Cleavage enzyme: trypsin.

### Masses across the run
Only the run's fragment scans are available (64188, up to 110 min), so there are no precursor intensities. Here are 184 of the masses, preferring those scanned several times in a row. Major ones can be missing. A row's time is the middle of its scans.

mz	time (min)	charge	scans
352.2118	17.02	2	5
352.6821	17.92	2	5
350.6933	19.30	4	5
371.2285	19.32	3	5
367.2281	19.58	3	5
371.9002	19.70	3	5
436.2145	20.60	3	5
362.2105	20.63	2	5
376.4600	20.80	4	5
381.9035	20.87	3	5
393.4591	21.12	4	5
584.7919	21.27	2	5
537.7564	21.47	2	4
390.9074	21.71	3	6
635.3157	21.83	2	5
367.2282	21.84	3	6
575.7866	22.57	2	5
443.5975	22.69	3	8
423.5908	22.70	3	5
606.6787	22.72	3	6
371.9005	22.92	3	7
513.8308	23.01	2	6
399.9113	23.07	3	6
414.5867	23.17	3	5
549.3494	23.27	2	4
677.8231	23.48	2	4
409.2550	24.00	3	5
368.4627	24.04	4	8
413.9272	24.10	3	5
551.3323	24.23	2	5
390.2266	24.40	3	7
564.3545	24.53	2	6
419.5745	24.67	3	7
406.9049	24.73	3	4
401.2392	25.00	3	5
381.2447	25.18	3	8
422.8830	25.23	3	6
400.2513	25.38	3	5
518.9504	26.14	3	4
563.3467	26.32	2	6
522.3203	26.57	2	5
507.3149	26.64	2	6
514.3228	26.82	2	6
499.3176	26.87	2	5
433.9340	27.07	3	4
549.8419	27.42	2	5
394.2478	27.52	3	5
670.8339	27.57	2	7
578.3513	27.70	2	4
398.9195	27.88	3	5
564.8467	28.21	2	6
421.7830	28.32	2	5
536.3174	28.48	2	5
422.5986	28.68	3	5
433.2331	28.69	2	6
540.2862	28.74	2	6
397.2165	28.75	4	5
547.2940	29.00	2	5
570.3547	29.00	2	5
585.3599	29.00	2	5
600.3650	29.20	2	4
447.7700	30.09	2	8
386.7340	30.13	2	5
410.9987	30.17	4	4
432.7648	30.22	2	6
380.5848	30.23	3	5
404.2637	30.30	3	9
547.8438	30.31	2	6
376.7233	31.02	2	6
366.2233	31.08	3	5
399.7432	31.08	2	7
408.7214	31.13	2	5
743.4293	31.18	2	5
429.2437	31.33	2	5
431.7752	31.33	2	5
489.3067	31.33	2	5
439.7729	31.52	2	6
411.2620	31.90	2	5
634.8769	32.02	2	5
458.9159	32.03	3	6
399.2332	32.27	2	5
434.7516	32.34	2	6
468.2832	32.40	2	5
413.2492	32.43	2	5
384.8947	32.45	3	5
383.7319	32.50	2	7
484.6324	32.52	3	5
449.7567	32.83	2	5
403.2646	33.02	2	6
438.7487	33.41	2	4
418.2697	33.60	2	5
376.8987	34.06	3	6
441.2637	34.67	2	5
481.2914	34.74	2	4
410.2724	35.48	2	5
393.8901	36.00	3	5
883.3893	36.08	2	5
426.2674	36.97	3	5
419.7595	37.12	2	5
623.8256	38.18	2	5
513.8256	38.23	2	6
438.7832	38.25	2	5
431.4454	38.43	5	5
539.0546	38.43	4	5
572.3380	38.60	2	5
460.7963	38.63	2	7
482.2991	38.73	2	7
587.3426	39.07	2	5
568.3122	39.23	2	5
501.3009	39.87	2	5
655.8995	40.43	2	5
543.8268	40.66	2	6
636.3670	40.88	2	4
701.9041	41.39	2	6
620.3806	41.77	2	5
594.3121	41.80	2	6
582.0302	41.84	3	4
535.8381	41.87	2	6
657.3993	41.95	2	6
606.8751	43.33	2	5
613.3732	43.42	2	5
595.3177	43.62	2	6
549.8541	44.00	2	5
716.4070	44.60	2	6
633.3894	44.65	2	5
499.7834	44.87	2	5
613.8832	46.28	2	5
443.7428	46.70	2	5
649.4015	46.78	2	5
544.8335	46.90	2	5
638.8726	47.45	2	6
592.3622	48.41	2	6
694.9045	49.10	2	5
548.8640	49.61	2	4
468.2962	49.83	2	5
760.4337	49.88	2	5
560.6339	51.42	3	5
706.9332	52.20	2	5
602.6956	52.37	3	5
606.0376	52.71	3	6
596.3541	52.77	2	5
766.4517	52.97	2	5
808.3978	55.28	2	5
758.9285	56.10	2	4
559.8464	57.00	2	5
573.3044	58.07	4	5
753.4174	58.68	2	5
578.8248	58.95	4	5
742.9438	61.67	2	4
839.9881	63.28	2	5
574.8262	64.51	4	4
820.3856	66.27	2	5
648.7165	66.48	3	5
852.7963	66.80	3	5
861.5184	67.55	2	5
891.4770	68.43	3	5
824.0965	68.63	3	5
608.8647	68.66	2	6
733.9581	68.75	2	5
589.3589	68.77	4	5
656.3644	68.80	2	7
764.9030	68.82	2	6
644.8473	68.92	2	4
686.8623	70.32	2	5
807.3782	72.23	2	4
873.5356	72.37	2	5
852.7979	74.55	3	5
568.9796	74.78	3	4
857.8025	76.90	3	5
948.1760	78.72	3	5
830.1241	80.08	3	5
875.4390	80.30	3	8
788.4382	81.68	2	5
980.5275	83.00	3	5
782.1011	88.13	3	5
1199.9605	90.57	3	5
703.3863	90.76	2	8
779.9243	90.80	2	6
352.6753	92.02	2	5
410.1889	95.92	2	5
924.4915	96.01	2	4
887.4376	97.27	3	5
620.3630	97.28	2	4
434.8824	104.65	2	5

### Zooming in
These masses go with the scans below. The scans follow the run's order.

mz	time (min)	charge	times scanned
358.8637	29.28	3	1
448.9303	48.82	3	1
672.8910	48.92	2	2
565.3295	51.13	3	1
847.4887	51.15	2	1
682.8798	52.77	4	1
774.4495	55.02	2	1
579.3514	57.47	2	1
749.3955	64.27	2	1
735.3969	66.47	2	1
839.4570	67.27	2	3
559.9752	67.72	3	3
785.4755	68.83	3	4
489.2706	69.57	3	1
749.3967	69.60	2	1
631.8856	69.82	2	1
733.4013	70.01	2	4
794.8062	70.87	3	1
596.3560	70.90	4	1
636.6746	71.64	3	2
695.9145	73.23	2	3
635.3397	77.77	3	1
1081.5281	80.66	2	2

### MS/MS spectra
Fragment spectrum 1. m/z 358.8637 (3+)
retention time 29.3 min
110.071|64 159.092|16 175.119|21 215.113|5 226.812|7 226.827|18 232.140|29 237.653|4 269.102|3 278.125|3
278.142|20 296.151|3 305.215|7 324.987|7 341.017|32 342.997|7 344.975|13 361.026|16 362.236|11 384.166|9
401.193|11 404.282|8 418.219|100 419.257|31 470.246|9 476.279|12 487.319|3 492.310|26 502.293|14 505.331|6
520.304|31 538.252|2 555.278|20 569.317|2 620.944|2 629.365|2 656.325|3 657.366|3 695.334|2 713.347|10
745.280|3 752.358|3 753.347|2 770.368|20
Peptide: (tmtpro)-GGTHWGR
Match probability: 0.99
Interpreted peaks:
175.119 y1
232.140 y2
418.219 y3
555.278 y4
278.142 y4^2
656.325 y5
713.347 y6
362.236 b1
419.257 b2
520.304 b3
657.366 b4
215.113 y2-NH3
401.193 y3-NH3
538.252 y4-NH3
695.334 y6-H2O
502.293 b3-H2O
492.310 a3
629.365 a4
110.071 imm(H)
159.092 imm(W)
305.215 tag ion

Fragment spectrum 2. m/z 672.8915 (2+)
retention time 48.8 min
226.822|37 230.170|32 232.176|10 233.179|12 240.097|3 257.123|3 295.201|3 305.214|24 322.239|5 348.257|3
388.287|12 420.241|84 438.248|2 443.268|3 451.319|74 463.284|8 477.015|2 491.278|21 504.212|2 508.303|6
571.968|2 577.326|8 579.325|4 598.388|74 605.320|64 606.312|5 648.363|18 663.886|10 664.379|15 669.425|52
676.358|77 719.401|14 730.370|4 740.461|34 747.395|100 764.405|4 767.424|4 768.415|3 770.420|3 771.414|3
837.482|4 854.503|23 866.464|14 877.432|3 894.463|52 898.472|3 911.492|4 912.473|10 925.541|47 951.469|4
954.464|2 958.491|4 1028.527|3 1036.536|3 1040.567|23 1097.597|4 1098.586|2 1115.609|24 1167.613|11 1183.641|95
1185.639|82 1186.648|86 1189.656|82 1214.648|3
Peptide: (tmtpro)-DANAAFK(tmtpro)
Match probability: 0.99
Interpreted peaks:
451.319 y1
598.388 y2
669.425 y3
740.461 y4
854.503 y5
925.541 y6
420.241 b1
491.278 b2
605.320 b3
676.358 b4
747.395 b5
894.463 b6
837.482 y5-NH3
730.370 b5-NH3
877.432 b6-NH3
577.326 a3
648.363 a4
719.401 a5
866.464 a6
663.886 precursor-H2O^2
664.379 precursor-NH3^2
257.123 int(ANA)
305.214 tag ion

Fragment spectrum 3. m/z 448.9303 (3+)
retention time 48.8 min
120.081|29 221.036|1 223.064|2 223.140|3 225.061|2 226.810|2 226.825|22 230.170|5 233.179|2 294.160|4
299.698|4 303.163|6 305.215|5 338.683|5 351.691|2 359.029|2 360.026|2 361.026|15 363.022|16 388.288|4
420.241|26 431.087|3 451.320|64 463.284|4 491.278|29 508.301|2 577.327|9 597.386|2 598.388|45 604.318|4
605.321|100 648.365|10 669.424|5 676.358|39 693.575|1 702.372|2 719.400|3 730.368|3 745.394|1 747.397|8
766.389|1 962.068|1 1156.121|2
Same neutral mass as scan 2, at another charge and at about the same time. The peaks in common include scan 2's b1, b2, b3, b4, b5, y1, y2 and y3.
Peptide: (tmtpro)-DANAAFK(tmtpro)
Match probability: 0.99
Interpreted peaks:
451.320 y1
598.388 y2
299.698 y2^2
669.424 y3
420.241 b1
491.278 b2
605.321 b3
676.358 b4
747.397 b5
730.368 b5-NH3
577.327 a3
648.365 a4
719.400 a5
120.081 imm(F)
305.215 tag ion

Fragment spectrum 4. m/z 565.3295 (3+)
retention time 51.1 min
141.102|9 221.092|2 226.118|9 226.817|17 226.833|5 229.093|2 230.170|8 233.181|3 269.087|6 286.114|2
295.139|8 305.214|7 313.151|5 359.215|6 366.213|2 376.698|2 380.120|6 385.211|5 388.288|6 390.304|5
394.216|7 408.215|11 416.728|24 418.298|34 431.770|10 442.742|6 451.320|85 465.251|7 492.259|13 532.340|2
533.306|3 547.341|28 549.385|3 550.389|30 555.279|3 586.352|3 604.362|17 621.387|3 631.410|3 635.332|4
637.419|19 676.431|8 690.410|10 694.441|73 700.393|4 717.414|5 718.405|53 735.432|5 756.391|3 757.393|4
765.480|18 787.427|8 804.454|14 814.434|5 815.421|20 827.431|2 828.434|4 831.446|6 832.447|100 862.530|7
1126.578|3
Peptide: (tmtpro)-LEGNNPAGSVK(tmtpro)
Match probability: 0.99
Interpreted peaks:
451.320 y1
550.389 y2
637.419 y3
694.441 y4
765.480 y5
862.530 y6
431.770 y6^2
418.298 b1
547.341 b2
604.362 b3
718.405 b4
832.447 b5
676.431 y4-H2O
586.352 b3-H2O
700.393 b4-H2O
814.434 b5-H2O
815.421 b5-NH3
1126.578 b9-H2O
390.304 a1
690.410 a4
804.454 a5
226.118 int(PAG)
229.093 int(NN)
286.114 int(GNN)
313.151 int(PAGS)
305.214 tag ion

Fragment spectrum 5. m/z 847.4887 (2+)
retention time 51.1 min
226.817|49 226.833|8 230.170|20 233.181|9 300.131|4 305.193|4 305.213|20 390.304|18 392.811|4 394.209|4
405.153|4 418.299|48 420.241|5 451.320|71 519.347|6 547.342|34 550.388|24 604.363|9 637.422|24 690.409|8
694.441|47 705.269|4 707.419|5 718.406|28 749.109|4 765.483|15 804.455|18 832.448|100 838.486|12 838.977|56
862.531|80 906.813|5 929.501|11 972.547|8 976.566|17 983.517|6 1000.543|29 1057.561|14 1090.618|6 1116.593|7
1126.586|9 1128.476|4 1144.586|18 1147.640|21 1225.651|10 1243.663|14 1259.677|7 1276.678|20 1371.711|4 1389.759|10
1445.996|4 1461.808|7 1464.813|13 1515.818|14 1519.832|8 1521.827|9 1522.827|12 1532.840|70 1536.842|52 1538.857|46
The same neutral mass as scan 4, at another charge and at about the same time. Shared peaks include that scan's b4, b5, y1, y2, y3, y4, y5 and y6.
Peptide: (tmtpro)-LEGNNPAGSVK(tmtpro)
Match probability: 0.99
Interpreted peaks:
451.320 y1
550.388 y2
637.422 y3
694.441 y4
765.483 y5
862.531 y6
976.566 y7
1090.618 y8
1147.640 y9
1276.678 y10
418.299 b1
547.342 b2
604.363 b3
718.406 b4
832.448 b5
929.501 b6
1000.543 b7
1057.561 b8
1144.586 b9
1243.663 b10
983.517 b7-NH3
1126.586 b9-H2O
1225.651 b10-H2O
390.304 a1
519.347 a2
690.409 a4
804.455 a5
972.547 a7
1116.593 a9
838.486 precursor-H2O^2
838.977 precursor-NH3^2
305.213 tag ion

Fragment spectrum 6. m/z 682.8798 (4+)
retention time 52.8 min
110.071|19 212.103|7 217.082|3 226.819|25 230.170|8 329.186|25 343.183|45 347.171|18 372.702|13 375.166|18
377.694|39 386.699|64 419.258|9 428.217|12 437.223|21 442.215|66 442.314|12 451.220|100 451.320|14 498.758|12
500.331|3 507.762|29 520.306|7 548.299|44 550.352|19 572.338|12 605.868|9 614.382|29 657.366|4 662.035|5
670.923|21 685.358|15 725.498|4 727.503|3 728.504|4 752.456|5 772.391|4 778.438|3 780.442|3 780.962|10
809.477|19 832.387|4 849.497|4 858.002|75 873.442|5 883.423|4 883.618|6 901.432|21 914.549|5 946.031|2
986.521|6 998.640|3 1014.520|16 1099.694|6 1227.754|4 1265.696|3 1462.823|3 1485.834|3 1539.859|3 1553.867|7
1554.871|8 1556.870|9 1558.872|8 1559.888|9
Peptide: (tmtpro)-NEHSELPGGYIQTDK(tmtpro)K(tmtpro)
Match probability: 0.99
Interpreted peaks:
451.320 y1
883.618 y2
442.314 y2^2
998.640 y3
1099.694 y4
550.352 y4^2
1227.754 y5
614.382 y5^2
670.923 y6^2
752.456 y7^2
780.962 y8^2
809.477 y9^2
858.002 y10^2
572.338 y10^3
914.549 y11^2
419.258 b1
548.299 b2
685.358 b3
343.183 b3^2
772.391 b4
386.699 b4^2
901.432 b5
451.220 b5^2
1014.520 b6
507.762 b6^2
605.868 y5-NH3^2
849.497 y10-NH3^2
377.694 b4-H2O^2
883.423 b5-H2O
442.215 b5-H2O^2
498.758 b6-H2O^2
520.306 a2
657.366 a3
873.442 a5
986.521 a6
212.103 int(PGG)
217.082 int(SE)
375.166 int(PGGY)
110.071 imm(H)

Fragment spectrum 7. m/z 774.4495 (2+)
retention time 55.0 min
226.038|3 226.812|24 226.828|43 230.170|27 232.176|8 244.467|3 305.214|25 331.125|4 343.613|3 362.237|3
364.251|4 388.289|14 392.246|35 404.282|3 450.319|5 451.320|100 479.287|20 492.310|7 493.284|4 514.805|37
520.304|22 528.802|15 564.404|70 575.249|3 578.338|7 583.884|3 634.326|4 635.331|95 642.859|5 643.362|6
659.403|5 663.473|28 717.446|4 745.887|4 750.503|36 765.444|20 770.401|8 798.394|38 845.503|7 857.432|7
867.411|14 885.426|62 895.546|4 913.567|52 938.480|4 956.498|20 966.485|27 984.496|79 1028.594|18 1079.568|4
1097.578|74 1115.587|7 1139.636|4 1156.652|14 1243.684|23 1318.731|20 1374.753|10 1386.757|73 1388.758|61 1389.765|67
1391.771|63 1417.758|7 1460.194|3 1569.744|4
Peptide: (tmtpro)-SQDYSVIK(tmtpro)
Match probability: 0.99
Interpreted peaks:
451.320 y1
564.404 y2
663.473 y3
750.503 y4
913.567 y5
1028.594 y6
514.805 y6^2
1156.652 y7
392.246 b1
520.304 b2
635.331 b3
798.394 b4
885.426 b5
984.496 b6
1097.578 b7
1139.636 y7-NH3
867.411 b5-H2O
966.485 b6-H2O
1079.568 b7-H2O
364.251 a1
492.310 a2
770.401 a4
857.432 a5
956.498 a6
765.444 precursor-H2O^2
305.214 tag ion

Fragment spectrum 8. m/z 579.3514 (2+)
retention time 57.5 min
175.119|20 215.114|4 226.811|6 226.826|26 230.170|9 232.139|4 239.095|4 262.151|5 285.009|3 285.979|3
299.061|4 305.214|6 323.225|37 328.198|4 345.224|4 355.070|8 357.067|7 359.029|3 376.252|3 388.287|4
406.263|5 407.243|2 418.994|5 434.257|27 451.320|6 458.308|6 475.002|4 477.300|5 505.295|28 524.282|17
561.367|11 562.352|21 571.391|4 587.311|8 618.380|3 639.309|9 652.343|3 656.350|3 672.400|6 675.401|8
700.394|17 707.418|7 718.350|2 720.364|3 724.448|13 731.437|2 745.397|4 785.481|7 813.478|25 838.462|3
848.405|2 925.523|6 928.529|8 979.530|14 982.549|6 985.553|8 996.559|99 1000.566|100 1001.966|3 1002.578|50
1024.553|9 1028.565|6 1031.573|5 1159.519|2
Peptide: (tmtpro)-EH(ox)ILLGR
Match probability: 0.90
Interpreted peaks:
175.119 y1
232.139 y2
345.224 y3
458.308 y4
571.391 y5
724.448 y6
434.257 b1
587.311 b2
700.394 b3
813.478 b4
407.243 b4^2
215.114 y2-NH3
328.198 y3-NH3
707.418 y6-NH3
406.263 a1
672.400 a3
785.481 a4
305.214 tag ion

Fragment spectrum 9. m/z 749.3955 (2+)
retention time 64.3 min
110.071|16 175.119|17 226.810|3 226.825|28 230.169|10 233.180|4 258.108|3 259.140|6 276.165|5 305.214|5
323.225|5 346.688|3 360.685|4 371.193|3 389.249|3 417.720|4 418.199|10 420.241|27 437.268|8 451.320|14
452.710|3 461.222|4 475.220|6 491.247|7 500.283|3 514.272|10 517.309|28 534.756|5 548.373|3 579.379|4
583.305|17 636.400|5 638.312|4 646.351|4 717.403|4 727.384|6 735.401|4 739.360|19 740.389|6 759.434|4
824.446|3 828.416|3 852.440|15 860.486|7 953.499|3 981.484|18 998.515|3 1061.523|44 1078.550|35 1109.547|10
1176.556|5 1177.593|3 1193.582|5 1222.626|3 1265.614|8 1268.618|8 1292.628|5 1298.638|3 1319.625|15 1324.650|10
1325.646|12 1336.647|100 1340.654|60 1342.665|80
Peptide: (tmtpro)-DW(diox)TIEQITR
Match probability: 0.90
Interpreted peaks:
175.119 y1
276.165 y2
389.249 y3
517.309 y4
646.351 y5
759.434 y6
860.486 y7
1078.550 y8
420.241 b1
638.312 b2
739.360 b3
852.440 b4
981.484 b5
1109.547 b6
1222.626 b7
259.140 y2-NH3
500.283 y4-NH3
1061.523 y8-NH3
824.446 a4
740.389 precursor-H2O^2
371.193 int(IEQ)
305.214 tag ion

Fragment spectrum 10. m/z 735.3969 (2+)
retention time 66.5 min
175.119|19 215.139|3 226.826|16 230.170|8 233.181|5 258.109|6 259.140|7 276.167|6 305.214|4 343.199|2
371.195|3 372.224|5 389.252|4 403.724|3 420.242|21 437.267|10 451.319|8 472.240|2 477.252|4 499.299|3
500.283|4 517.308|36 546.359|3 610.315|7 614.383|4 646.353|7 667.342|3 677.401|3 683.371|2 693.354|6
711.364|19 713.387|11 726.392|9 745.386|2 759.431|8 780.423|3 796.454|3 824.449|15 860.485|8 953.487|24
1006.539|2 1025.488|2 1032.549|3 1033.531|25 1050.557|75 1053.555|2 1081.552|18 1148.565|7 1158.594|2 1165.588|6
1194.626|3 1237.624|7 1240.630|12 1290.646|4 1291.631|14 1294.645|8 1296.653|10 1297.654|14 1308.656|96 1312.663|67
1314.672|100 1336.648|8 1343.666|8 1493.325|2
Compared with scan 9, this peptide measures about 28.00 Da lighter. Shared peaks include that scan's b1, y1, y2, y3, y4, y5, y6 and y7. Shifted by that mass: scan 9's b2 to 610.315, b3 to 711.364, b4 to 824.449, b5 to 953.487, b6 to 1081.552.
Peptide: (tmtpro)-DW(kyn)TIEQITR
Match probability: 0.90
Interpreted peaks:
175.119 y1
276.167 y2
389.252 y3
517.308 y4
646.353 y5
759.431 y6
860.485 y7
1050.557 y8
420.242 b1
610.315 b2
711.364 b3
824.449 b4
953.487 b5
1081.552 b6
1194.626 b7
259.140 y2-NH3
372.224 y3-NH3
499.299 y4-H2O
500.283 y4-NH3
1032.549 y8-H2O
1033.531 y8-NH3
693.354 b3-H2O
683.371 a3
796.454 a4
1053.555 a6
726.392 precursor-H2O^2
215.139 int(TI)
258.109 int(EQ)
343.199 int(QIT)
371.195 int(IEQ)
472.240 int(TIEQ)
305.214 tag ion

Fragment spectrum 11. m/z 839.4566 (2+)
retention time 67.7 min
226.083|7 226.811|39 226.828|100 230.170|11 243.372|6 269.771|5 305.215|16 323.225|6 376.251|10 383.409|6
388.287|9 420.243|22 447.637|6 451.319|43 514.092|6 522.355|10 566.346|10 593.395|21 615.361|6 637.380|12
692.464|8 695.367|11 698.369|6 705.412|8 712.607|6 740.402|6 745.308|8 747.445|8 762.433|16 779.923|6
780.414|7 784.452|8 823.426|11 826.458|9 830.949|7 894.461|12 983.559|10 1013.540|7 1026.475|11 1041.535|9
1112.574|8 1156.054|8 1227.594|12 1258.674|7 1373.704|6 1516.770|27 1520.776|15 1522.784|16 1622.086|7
Peptide: (tmtpro)-DAGFQAFADK(tmtpro)
Match probability: 0.99
Interpreted peaks:
451.319 y1
566.346 y2
637.380 y3
784.452 y4
1258.674 y9
420.243 b1
695.367 b4
823.426 b5
894.461 b6
1041.535 b7
1112.574 b8
1227.594 b9
1013.540 a7
830.949 precursor-NH3^2
305.215 tag ion

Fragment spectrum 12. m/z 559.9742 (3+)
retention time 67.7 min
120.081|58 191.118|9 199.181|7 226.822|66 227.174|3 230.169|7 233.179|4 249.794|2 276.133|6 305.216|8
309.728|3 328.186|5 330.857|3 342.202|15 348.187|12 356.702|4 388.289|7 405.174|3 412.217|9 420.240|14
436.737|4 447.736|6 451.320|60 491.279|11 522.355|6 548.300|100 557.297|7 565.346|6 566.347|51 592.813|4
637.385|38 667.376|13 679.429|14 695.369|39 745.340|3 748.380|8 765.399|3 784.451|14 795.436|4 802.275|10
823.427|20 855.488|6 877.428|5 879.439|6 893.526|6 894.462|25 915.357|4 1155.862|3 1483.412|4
Same neutral mass as scan 11, in a different charge state and at about the same time. The peaks in common include that scan's b1, b4, b5, b6, y1, y2, y3 and y4.
Peptide: (tmtpro)-DAGFQAFADK(tmtpro)
Match probability: 0.99
Interpreted peaks:
451.320 y1
566.347 y2
637.385 y3
784.451 y4
855.488 y5
420.240 b1
491.279 b2
548.300 b3
695.369 b4
823.427 b5
894.462 b6
557.297 y7-NH3^2
667.376 a4
795.436 a5
276.133 int(FQ)
405.174 int(AFAD)
120.081 imm(F)
305.216 tag ion

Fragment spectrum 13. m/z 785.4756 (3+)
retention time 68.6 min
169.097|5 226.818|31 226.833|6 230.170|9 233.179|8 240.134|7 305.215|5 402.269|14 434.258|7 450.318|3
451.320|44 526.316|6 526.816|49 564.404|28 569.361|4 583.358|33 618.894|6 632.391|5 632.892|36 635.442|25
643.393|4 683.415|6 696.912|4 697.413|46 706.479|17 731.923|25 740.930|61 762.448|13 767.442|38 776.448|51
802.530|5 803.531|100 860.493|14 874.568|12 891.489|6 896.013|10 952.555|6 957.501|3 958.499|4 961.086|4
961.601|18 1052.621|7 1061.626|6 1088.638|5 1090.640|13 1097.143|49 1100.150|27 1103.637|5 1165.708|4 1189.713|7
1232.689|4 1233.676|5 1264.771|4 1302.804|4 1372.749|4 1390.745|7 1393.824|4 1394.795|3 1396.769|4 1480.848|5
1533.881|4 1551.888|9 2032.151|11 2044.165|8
Peptide: (tmtpro)-EAK(tmtpro)DLVESAPAALK(tmtpro)
Match probability: 0.99
Interpreted peaks:
451.320 y1
564.404 y2
635.442 y3
706.479 y4
803.531 y5
402.269 y5^2
874.568 y6
961.601 y7
1090.640 y8
1189.713 y9
1302.804 y10
961.086 y13^2
434.258 b1
1052.621 b4
526.816 b4^2
1165.708 b5
583.358 b5^2
1264.771 b6
632.892 b6^2
1393.824 b7
697.413 b7^2
1480.848 b8
740.930 b8^2
1551.888 b9
776.448 b9^2
860.493 b11^2
896.013 b12^2
952.555 b13^2
643.393 y10-NH3^2
731.923 b8-H2O^2
1533.881 b9-H2O
767.442 b9-H2O^2
169.097 int(AP)
240.134 int(APA)
305.215 tag ion

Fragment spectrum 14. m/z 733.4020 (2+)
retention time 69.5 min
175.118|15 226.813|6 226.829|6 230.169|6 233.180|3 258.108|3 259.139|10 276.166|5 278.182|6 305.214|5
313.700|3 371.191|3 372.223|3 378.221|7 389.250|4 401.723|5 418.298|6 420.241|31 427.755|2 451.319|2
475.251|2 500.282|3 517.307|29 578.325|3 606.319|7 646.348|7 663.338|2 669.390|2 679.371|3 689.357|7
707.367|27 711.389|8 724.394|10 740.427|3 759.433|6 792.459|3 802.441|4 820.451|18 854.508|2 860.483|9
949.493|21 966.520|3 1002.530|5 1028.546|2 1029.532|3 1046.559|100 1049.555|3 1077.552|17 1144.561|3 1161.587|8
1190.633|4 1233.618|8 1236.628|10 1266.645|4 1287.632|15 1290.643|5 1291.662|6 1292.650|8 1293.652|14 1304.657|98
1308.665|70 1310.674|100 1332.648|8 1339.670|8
Compared with scan 10, this peptide measures about 3.99 Da lighter. Recurring here: scan 10's b1, y1, y2, y3, y4, y5, y6 and y7. Shifted by that mass: scan 10's b2 to 606.319, b3 to 707.367, b4 to 820.451, b5 to 949.493, b6 to 1077.552.
Peptide: (tmtpro)-DWTIEQITR
Match probability: 0.99
Interpreted peaks:
175.118 y1
276.166 y2
389.250 y3
517.307 y4
646.348 y5
759.433 y6
860.483 y7
1046.559 y8
420.241 b1
606.319 b2
707.367 b3
820.451 b4
949.493 b5
1077.552 b6
1190.633 b7
259.139 y2-NH3
372.223 y3-NH3
500.282 y4-NH3
1028.546 y8-H2O
1029.532 y8-NH3
689.357 b3-H2O
802.441 b4-H2O
578.325 a2
679.371 a3
792.459 a4
1049.555 a6
724.394 precursor-H2O^2
258.108 int(EQ)
371.191 int(IEQ)
305.214 tag ion

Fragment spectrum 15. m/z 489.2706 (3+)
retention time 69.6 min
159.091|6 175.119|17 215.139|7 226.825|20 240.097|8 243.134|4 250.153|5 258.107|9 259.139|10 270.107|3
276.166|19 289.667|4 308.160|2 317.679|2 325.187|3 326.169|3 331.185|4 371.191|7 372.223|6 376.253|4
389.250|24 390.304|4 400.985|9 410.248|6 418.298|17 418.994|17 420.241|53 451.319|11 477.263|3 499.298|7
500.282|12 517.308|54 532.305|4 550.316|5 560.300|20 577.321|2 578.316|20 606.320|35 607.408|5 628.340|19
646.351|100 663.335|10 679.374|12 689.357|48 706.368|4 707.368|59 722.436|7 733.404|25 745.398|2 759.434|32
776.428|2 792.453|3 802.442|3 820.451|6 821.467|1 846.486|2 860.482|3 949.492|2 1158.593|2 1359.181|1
The same neutral mass as scan 14, in a different charge state and at about the same time. Recurring here: scan 14's b5, y1, y2, y3, y4, y5, y6 and y7.
Peptide: (tmtpro)-DWTIEQITR
Match probability: 0.99
Interpreted peaks:
175.119 y1
276.166 y2
389.250 y3
517.308 y4
646.351 y5
759.434 y6
860.482 y7
420.241 b1
606.320 b2
707.368 b3
820.451 b4
949.492 b5
259.139 y2-NH3
372.223 y3-NH3
499.298 y4-H2O
500.282 y4-NH3
250.153 y4-H2O^2
628.340 y5-H2O
689.357 b3-H2O
802.442 b4-H2O
679.374 a3
792.453 a4
733.404 precursor^2
215.139 int(TI)
240.097 int(EQ-H2O)
243.134 int(IE)
258.107 int(EQ)
371.191 int(IEQ)
159.091 imm(W)

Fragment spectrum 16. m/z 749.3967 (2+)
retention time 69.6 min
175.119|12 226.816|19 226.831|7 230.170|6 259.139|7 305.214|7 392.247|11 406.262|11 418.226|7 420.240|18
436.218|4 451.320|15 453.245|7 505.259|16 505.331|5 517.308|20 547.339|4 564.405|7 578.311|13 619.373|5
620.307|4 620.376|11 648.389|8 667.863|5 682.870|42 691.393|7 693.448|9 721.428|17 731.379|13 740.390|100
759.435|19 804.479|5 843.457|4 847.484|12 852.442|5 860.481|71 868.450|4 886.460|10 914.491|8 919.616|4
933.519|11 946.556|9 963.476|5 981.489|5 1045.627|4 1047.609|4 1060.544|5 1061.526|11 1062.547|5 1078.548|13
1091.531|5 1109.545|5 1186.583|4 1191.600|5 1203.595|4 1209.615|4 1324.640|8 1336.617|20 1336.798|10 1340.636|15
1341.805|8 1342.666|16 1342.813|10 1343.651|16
The same precursor as scan 9, but 5 min later. Shared peaks include that scan's b4, b5, b6, y1, y4, y6, y7 and y8.
Peptide: (tmtpro)-DW(diox)TIEQITR
Match probability: 0.90
Interpreted peaks:
175.119 y1
517.308 y4
759.435 y6
860.481 y7
1078.548 y8
420.240 b1
852.442 b4
981.489 b5
1109.545 b6
259.139 y2-NH3
843.457 y7-NH3
1060.544 y8-H2O
1061.526 y8-NH3
963.476 b5-H2O
1091.531 b6-H2O
392.247 a1
740.390 precursor-H2O^2
305.214 tag ion

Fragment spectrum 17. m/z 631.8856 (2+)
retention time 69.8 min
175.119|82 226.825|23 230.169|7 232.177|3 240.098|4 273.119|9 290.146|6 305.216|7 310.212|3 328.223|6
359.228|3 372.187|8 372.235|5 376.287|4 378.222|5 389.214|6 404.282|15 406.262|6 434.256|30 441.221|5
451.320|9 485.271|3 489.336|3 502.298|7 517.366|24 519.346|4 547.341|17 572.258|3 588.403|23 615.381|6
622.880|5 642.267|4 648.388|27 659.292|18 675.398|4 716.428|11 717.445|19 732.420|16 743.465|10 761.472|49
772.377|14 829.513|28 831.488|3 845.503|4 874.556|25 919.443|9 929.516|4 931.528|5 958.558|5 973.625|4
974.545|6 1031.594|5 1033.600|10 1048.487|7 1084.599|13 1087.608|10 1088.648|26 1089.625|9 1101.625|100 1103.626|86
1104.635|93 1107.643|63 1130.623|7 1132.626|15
Peptide: (tmtpro)-EITLIVDR
Match probability: 0.99
Interpreted peaks:
175.119 y1
290.146 y2
389.214 y3
502.298 y4
615.381 y5
716.428 y6
829.513 y7
434.256 b1
547.341 b2
648.388 b3
761.472 b4
874.556 b5
973.625 b6
1088.648 b7
273.119 y2-NH3
372.187 y3-NH3
485.271 y4-NH3
743.465 b4-H2O
406.262 a1
519.346 a2
622.880 precursor-H2O^2
310.212 int(ITL-H2O)
328.223 int(ITL)
305.216 tag ion
Likely co-fragmented peptide: (tmtpro)-VLAEQEFLSMHER, 3+, precursor 631.67. Ions: y3 441.221, b2 517.366, y4 572.258, b3 588.403, y5 659.292, b4 717.445, y6 772.377, b5 845.503, y7 919.443, b6 974.545, y8 1048.487

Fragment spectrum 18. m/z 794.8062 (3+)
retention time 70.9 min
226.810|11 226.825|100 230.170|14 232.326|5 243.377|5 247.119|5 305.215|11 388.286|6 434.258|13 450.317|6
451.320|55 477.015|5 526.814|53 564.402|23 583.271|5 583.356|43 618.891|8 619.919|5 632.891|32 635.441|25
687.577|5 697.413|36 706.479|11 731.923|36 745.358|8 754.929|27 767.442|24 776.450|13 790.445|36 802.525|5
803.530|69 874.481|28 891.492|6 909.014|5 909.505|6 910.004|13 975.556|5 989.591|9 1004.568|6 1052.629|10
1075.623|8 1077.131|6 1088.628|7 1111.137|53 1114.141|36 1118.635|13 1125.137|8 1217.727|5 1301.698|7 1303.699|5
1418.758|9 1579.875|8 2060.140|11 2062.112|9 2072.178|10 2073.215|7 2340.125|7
Against scan 13, this peptide measures about 27.99 Da heavier. The peaks in common include that scan's b5^2, b6^2, b7^2, y1, y2, y3, y4 and y5. Moved by the same mass, divided by the ion's charge: that scan's b8^2 to 754.929, b9 to 1579.875, b9^2 to 790.445, b11^2 to 874.481, b12^2 to 910.004.
Peptide: (tmtpro)-EAK(tmtpro)DLVES(fo)APAALK(tmtpro)
Match probability: 0.90
Interpreted peaks:
451.320 y1
564.402 y2
635.441 y3
706.479 y4
803.530 y5
989.591 y7
1118.635 y8
434.258 b1
1052.629 b4
526.814 b4^2
583.356 b5^2
632.891 b6^2
697.413 b7^2
754.929 b8^2
1579.875 b9
790.445 b9^2
874.481 b11^2
910.004 b12^2
305.215 tag ion

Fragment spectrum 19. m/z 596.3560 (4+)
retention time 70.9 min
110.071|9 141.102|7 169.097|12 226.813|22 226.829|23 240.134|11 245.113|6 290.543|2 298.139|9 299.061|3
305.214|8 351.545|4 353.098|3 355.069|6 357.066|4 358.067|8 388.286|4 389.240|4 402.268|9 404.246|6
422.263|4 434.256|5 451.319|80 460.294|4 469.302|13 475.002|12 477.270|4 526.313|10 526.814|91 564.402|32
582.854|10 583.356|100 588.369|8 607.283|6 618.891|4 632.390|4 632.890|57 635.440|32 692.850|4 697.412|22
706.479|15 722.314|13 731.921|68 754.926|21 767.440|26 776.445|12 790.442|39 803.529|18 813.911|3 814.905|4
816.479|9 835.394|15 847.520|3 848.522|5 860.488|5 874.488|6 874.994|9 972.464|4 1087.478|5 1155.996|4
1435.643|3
The same neutral mass as scan 18, in a different charge state and at about the same time. The peaks in common include that scan's b8^2, b9^2, b11^2, y1, y2, y3, y4 and y5.
Peptide: (tmtpro)-EAK(tmtpro)DLVES(fo)APAALK(tmtpro)
Match probability: 0.90
Interpreted peaks:
451.319 y1
564.402 y2
635.440 y3
706.479 y4
803.529 y5
402.268 y5^2
434.256 b1
469.302 b3^2
526.814 b4^2
583.356 b5^2
632.890 b6^2
697.412 b7^2
754.926 b8^2
790.442 b9^2
874.488 b11^2
460.294 b3-H2O^2
141.102 int(AP-CO)
169.097 int(AP)
240.134 int(APA)
305.214 tag ion
874.994 b11^2+i

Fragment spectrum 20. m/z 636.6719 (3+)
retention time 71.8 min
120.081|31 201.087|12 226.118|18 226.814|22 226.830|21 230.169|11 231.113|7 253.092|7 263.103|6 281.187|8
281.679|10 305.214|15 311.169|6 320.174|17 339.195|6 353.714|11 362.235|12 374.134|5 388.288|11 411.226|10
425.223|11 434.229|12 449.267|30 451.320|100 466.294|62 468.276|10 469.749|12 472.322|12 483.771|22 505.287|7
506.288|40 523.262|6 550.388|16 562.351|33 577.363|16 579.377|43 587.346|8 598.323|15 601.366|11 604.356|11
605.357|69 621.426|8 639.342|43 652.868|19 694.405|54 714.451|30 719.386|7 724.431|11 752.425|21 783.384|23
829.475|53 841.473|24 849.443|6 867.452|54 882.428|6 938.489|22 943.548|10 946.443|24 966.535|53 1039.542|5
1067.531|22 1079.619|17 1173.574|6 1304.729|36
Peptide: (tmtpro)-GSW(kyn)LDAEFDQK(tmtpro)
Match probability: 0.90
Interpreted peaks:
451.320 y1
579.377 y2
694.405 y3
841.473 y4
362.235 b1
449.267 b2
639.342 b3
752.425 b4
867.452 b5
938.489 b6
1067.531 b7
562.351 y2-NH3
281.679 y2-NH3^2
339.195 y3-NH3^2
849.443 b5-H2O
724.431 a4
1039.542 a7
120.081 imm(F)
305.214 tag ion

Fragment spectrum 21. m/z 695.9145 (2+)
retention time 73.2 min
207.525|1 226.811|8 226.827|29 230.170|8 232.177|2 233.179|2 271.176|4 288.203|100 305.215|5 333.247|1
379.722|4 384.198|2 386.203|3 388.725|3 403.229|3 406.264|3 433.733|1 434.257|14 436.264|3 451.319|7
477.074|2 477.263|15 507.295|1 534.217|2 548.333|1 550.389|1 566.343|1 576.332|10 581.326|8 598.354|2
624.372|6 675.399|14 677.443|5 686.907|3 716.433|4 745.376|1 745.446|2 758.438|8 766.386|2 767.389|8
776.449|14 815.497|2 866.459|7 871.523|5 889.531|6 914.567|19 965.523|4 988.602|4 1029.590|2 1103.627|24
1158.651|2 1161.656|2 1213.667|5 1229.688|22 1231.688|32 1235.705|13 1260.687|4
Peptide: (tmtpro)-GDVVTIVDLR
Match probability: 0.99
Interpreted peaks:
288.203 y2
403.229 y3
716.433 y6
815.497 y7
914.567 y8
1029.590 y9
477.263 b2
576.332 b3
675.399 b4
776.449 b5
889.531 b6
988.602 b7
1103.627 b8
271.176 y2-NH3
386.203 y3-NH3
598.354 y5-NH3
758.438 b5-H2O
871.523 b6-H2O
548.333 a3
686.907 precursor-H2O^2
305.215 tag ion

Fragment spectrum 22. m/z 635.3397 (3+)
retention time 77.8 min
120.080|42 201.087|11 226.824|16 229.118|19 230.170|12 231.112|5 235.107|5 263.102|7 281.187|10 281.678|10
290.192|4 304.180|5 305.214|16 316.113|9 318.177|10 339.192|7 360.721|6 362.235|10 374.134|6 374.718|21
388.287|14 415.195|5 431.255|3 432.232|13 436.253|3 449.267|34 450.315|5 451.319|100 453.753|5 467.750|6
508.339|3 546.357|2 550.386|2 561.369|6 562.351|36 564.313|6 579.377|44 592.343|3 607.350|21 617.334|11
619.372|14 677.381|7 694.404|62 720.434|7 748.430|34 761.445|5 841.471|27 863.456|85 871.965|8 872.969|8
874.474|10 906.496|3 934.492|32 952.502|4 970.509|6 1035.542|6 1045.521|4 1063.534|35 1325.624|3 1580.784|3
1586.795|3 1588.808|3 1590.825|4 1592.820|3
Compared with scan 20, the neutral mass is about 4.00 Da lighter. Recurring here: scan 20's b1, b2, y1, y2, y3 and y4. Moved by the same mass: scan 20's b4 to 748.430, b5 to 863.456, b6 to 934.492, b7 to 1063.534.
Peptide: (tmtpro)-GSWLDAEFDQK(tmtpro)
Match probability: 0.99
Interpreted peaks:
451.319 y1
579.377 y2
290.192 y2^2
694.404 y3
841.471 y4
970.509 y5
362.235 b1
449.267 b2
748.430 b4
863.456 b5
934.492 b6
1063.534 b7
1325.624 b9
561.369 y2-H2O
562.351 y2-NH3
281.678 y2-NH3^2
677.381 y3-NH3
339.192 y3-NH3^2
952.502 y5-H2O
431.255 b2-H2O
617.334 b3-H2O
1045.521 b7-H2O
607.350 a3
720.434 a4
906.496 a6
1035.542 a7
201.087 int(AE)
229.118 int(LD)
235.107 int(FD-CO)
263.102 int(FD)
316.113 int(DAE)
415.195 int(WLD)
120.080 imm(F)
305.214 tag ion

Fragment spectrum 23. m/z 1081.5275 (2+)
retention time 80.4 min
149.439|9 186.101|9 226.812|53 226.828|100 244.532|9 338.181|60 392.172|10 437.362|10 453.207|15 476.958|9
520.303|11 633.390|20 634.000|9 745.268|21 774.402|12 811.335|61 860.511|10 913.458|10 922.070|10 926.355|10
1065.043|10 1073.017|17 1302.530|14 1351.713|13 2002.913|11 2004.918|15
Peptide: (tmtpro)-GTGLLNTQFDGWDDYR
Match probability: 0.90
Interpreted peaks:
338.181 y2
453.207 y3
811.335 y6
926.355 y7
1302.530 y10
520.303 b3
633.390 b4
860.511 b6
1351.713 b10
1073.017 precursor-NH3^2

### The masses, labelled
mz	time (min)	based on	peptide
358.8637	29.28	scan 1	(tmtpro)-GGTHWGR
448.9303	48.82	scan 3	(tmtpro)-DANAAFK(tmtpro)
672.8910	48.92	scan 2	(tmtpro)-DANAAFK(tmtpro)
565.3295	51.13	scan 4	(tmtpro)-LEGNNPAGSVK(tmtpro)
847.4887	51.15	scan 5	(tmtpro)-LEGNNPAGSVK(tmtpro)
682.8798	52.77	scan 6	(tmtpro)-NEHSELPGGYIQTDK(tmtpro)K(tmtpro)
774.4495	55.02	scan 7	(tmtpro)-SQDYSVIK(tmtpro)
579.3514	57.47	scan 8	(tmtpro)-EH(ox)ILLGR
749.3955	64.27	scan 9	(tmtpro)-DW(diox)TIEQITR
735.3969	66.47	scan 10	(tmtpro)-DW(kyn)TIEQITR
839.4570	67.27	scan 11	(tmtpro)-DAGFQAFADK(tmtpro)
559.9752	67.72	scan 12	(tmtpro)-DAGFQAFADK(tmtpro)
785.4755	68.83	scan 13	(tmtpro)-EAK(tmtpro)DLVESAPAALK(tmtpro)
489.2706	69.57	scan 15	(tmtpro)-DWTIEQITR
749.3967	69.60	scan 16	(tmtpro)-DW(diox)TIEQITR
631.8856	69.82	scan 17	(tmtpro)-EITLIVDR
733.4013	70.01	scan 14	(tmtpro)-DWTIEQITR
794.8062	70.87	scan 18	(tmtpro)-EAK(tmtpro)DLVES(fo)APAALK(tmtpro)
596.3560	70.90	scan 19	(tmtpro)-EAK(tmtpro)DLVES(fo)APAALK(tmtpro)
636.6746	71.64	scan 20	(tmtpro)-GSW(kyn)LDAEFDQK(tmtpro)
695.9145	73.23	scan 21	(tmtpro)-GDVVTIVDLR
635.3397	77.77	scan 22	(tmtpro)-GSWLDAEFDQK(tmtpro)
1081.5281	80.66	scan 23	(tmtpro)-GTGLLNTQFDGWDDYR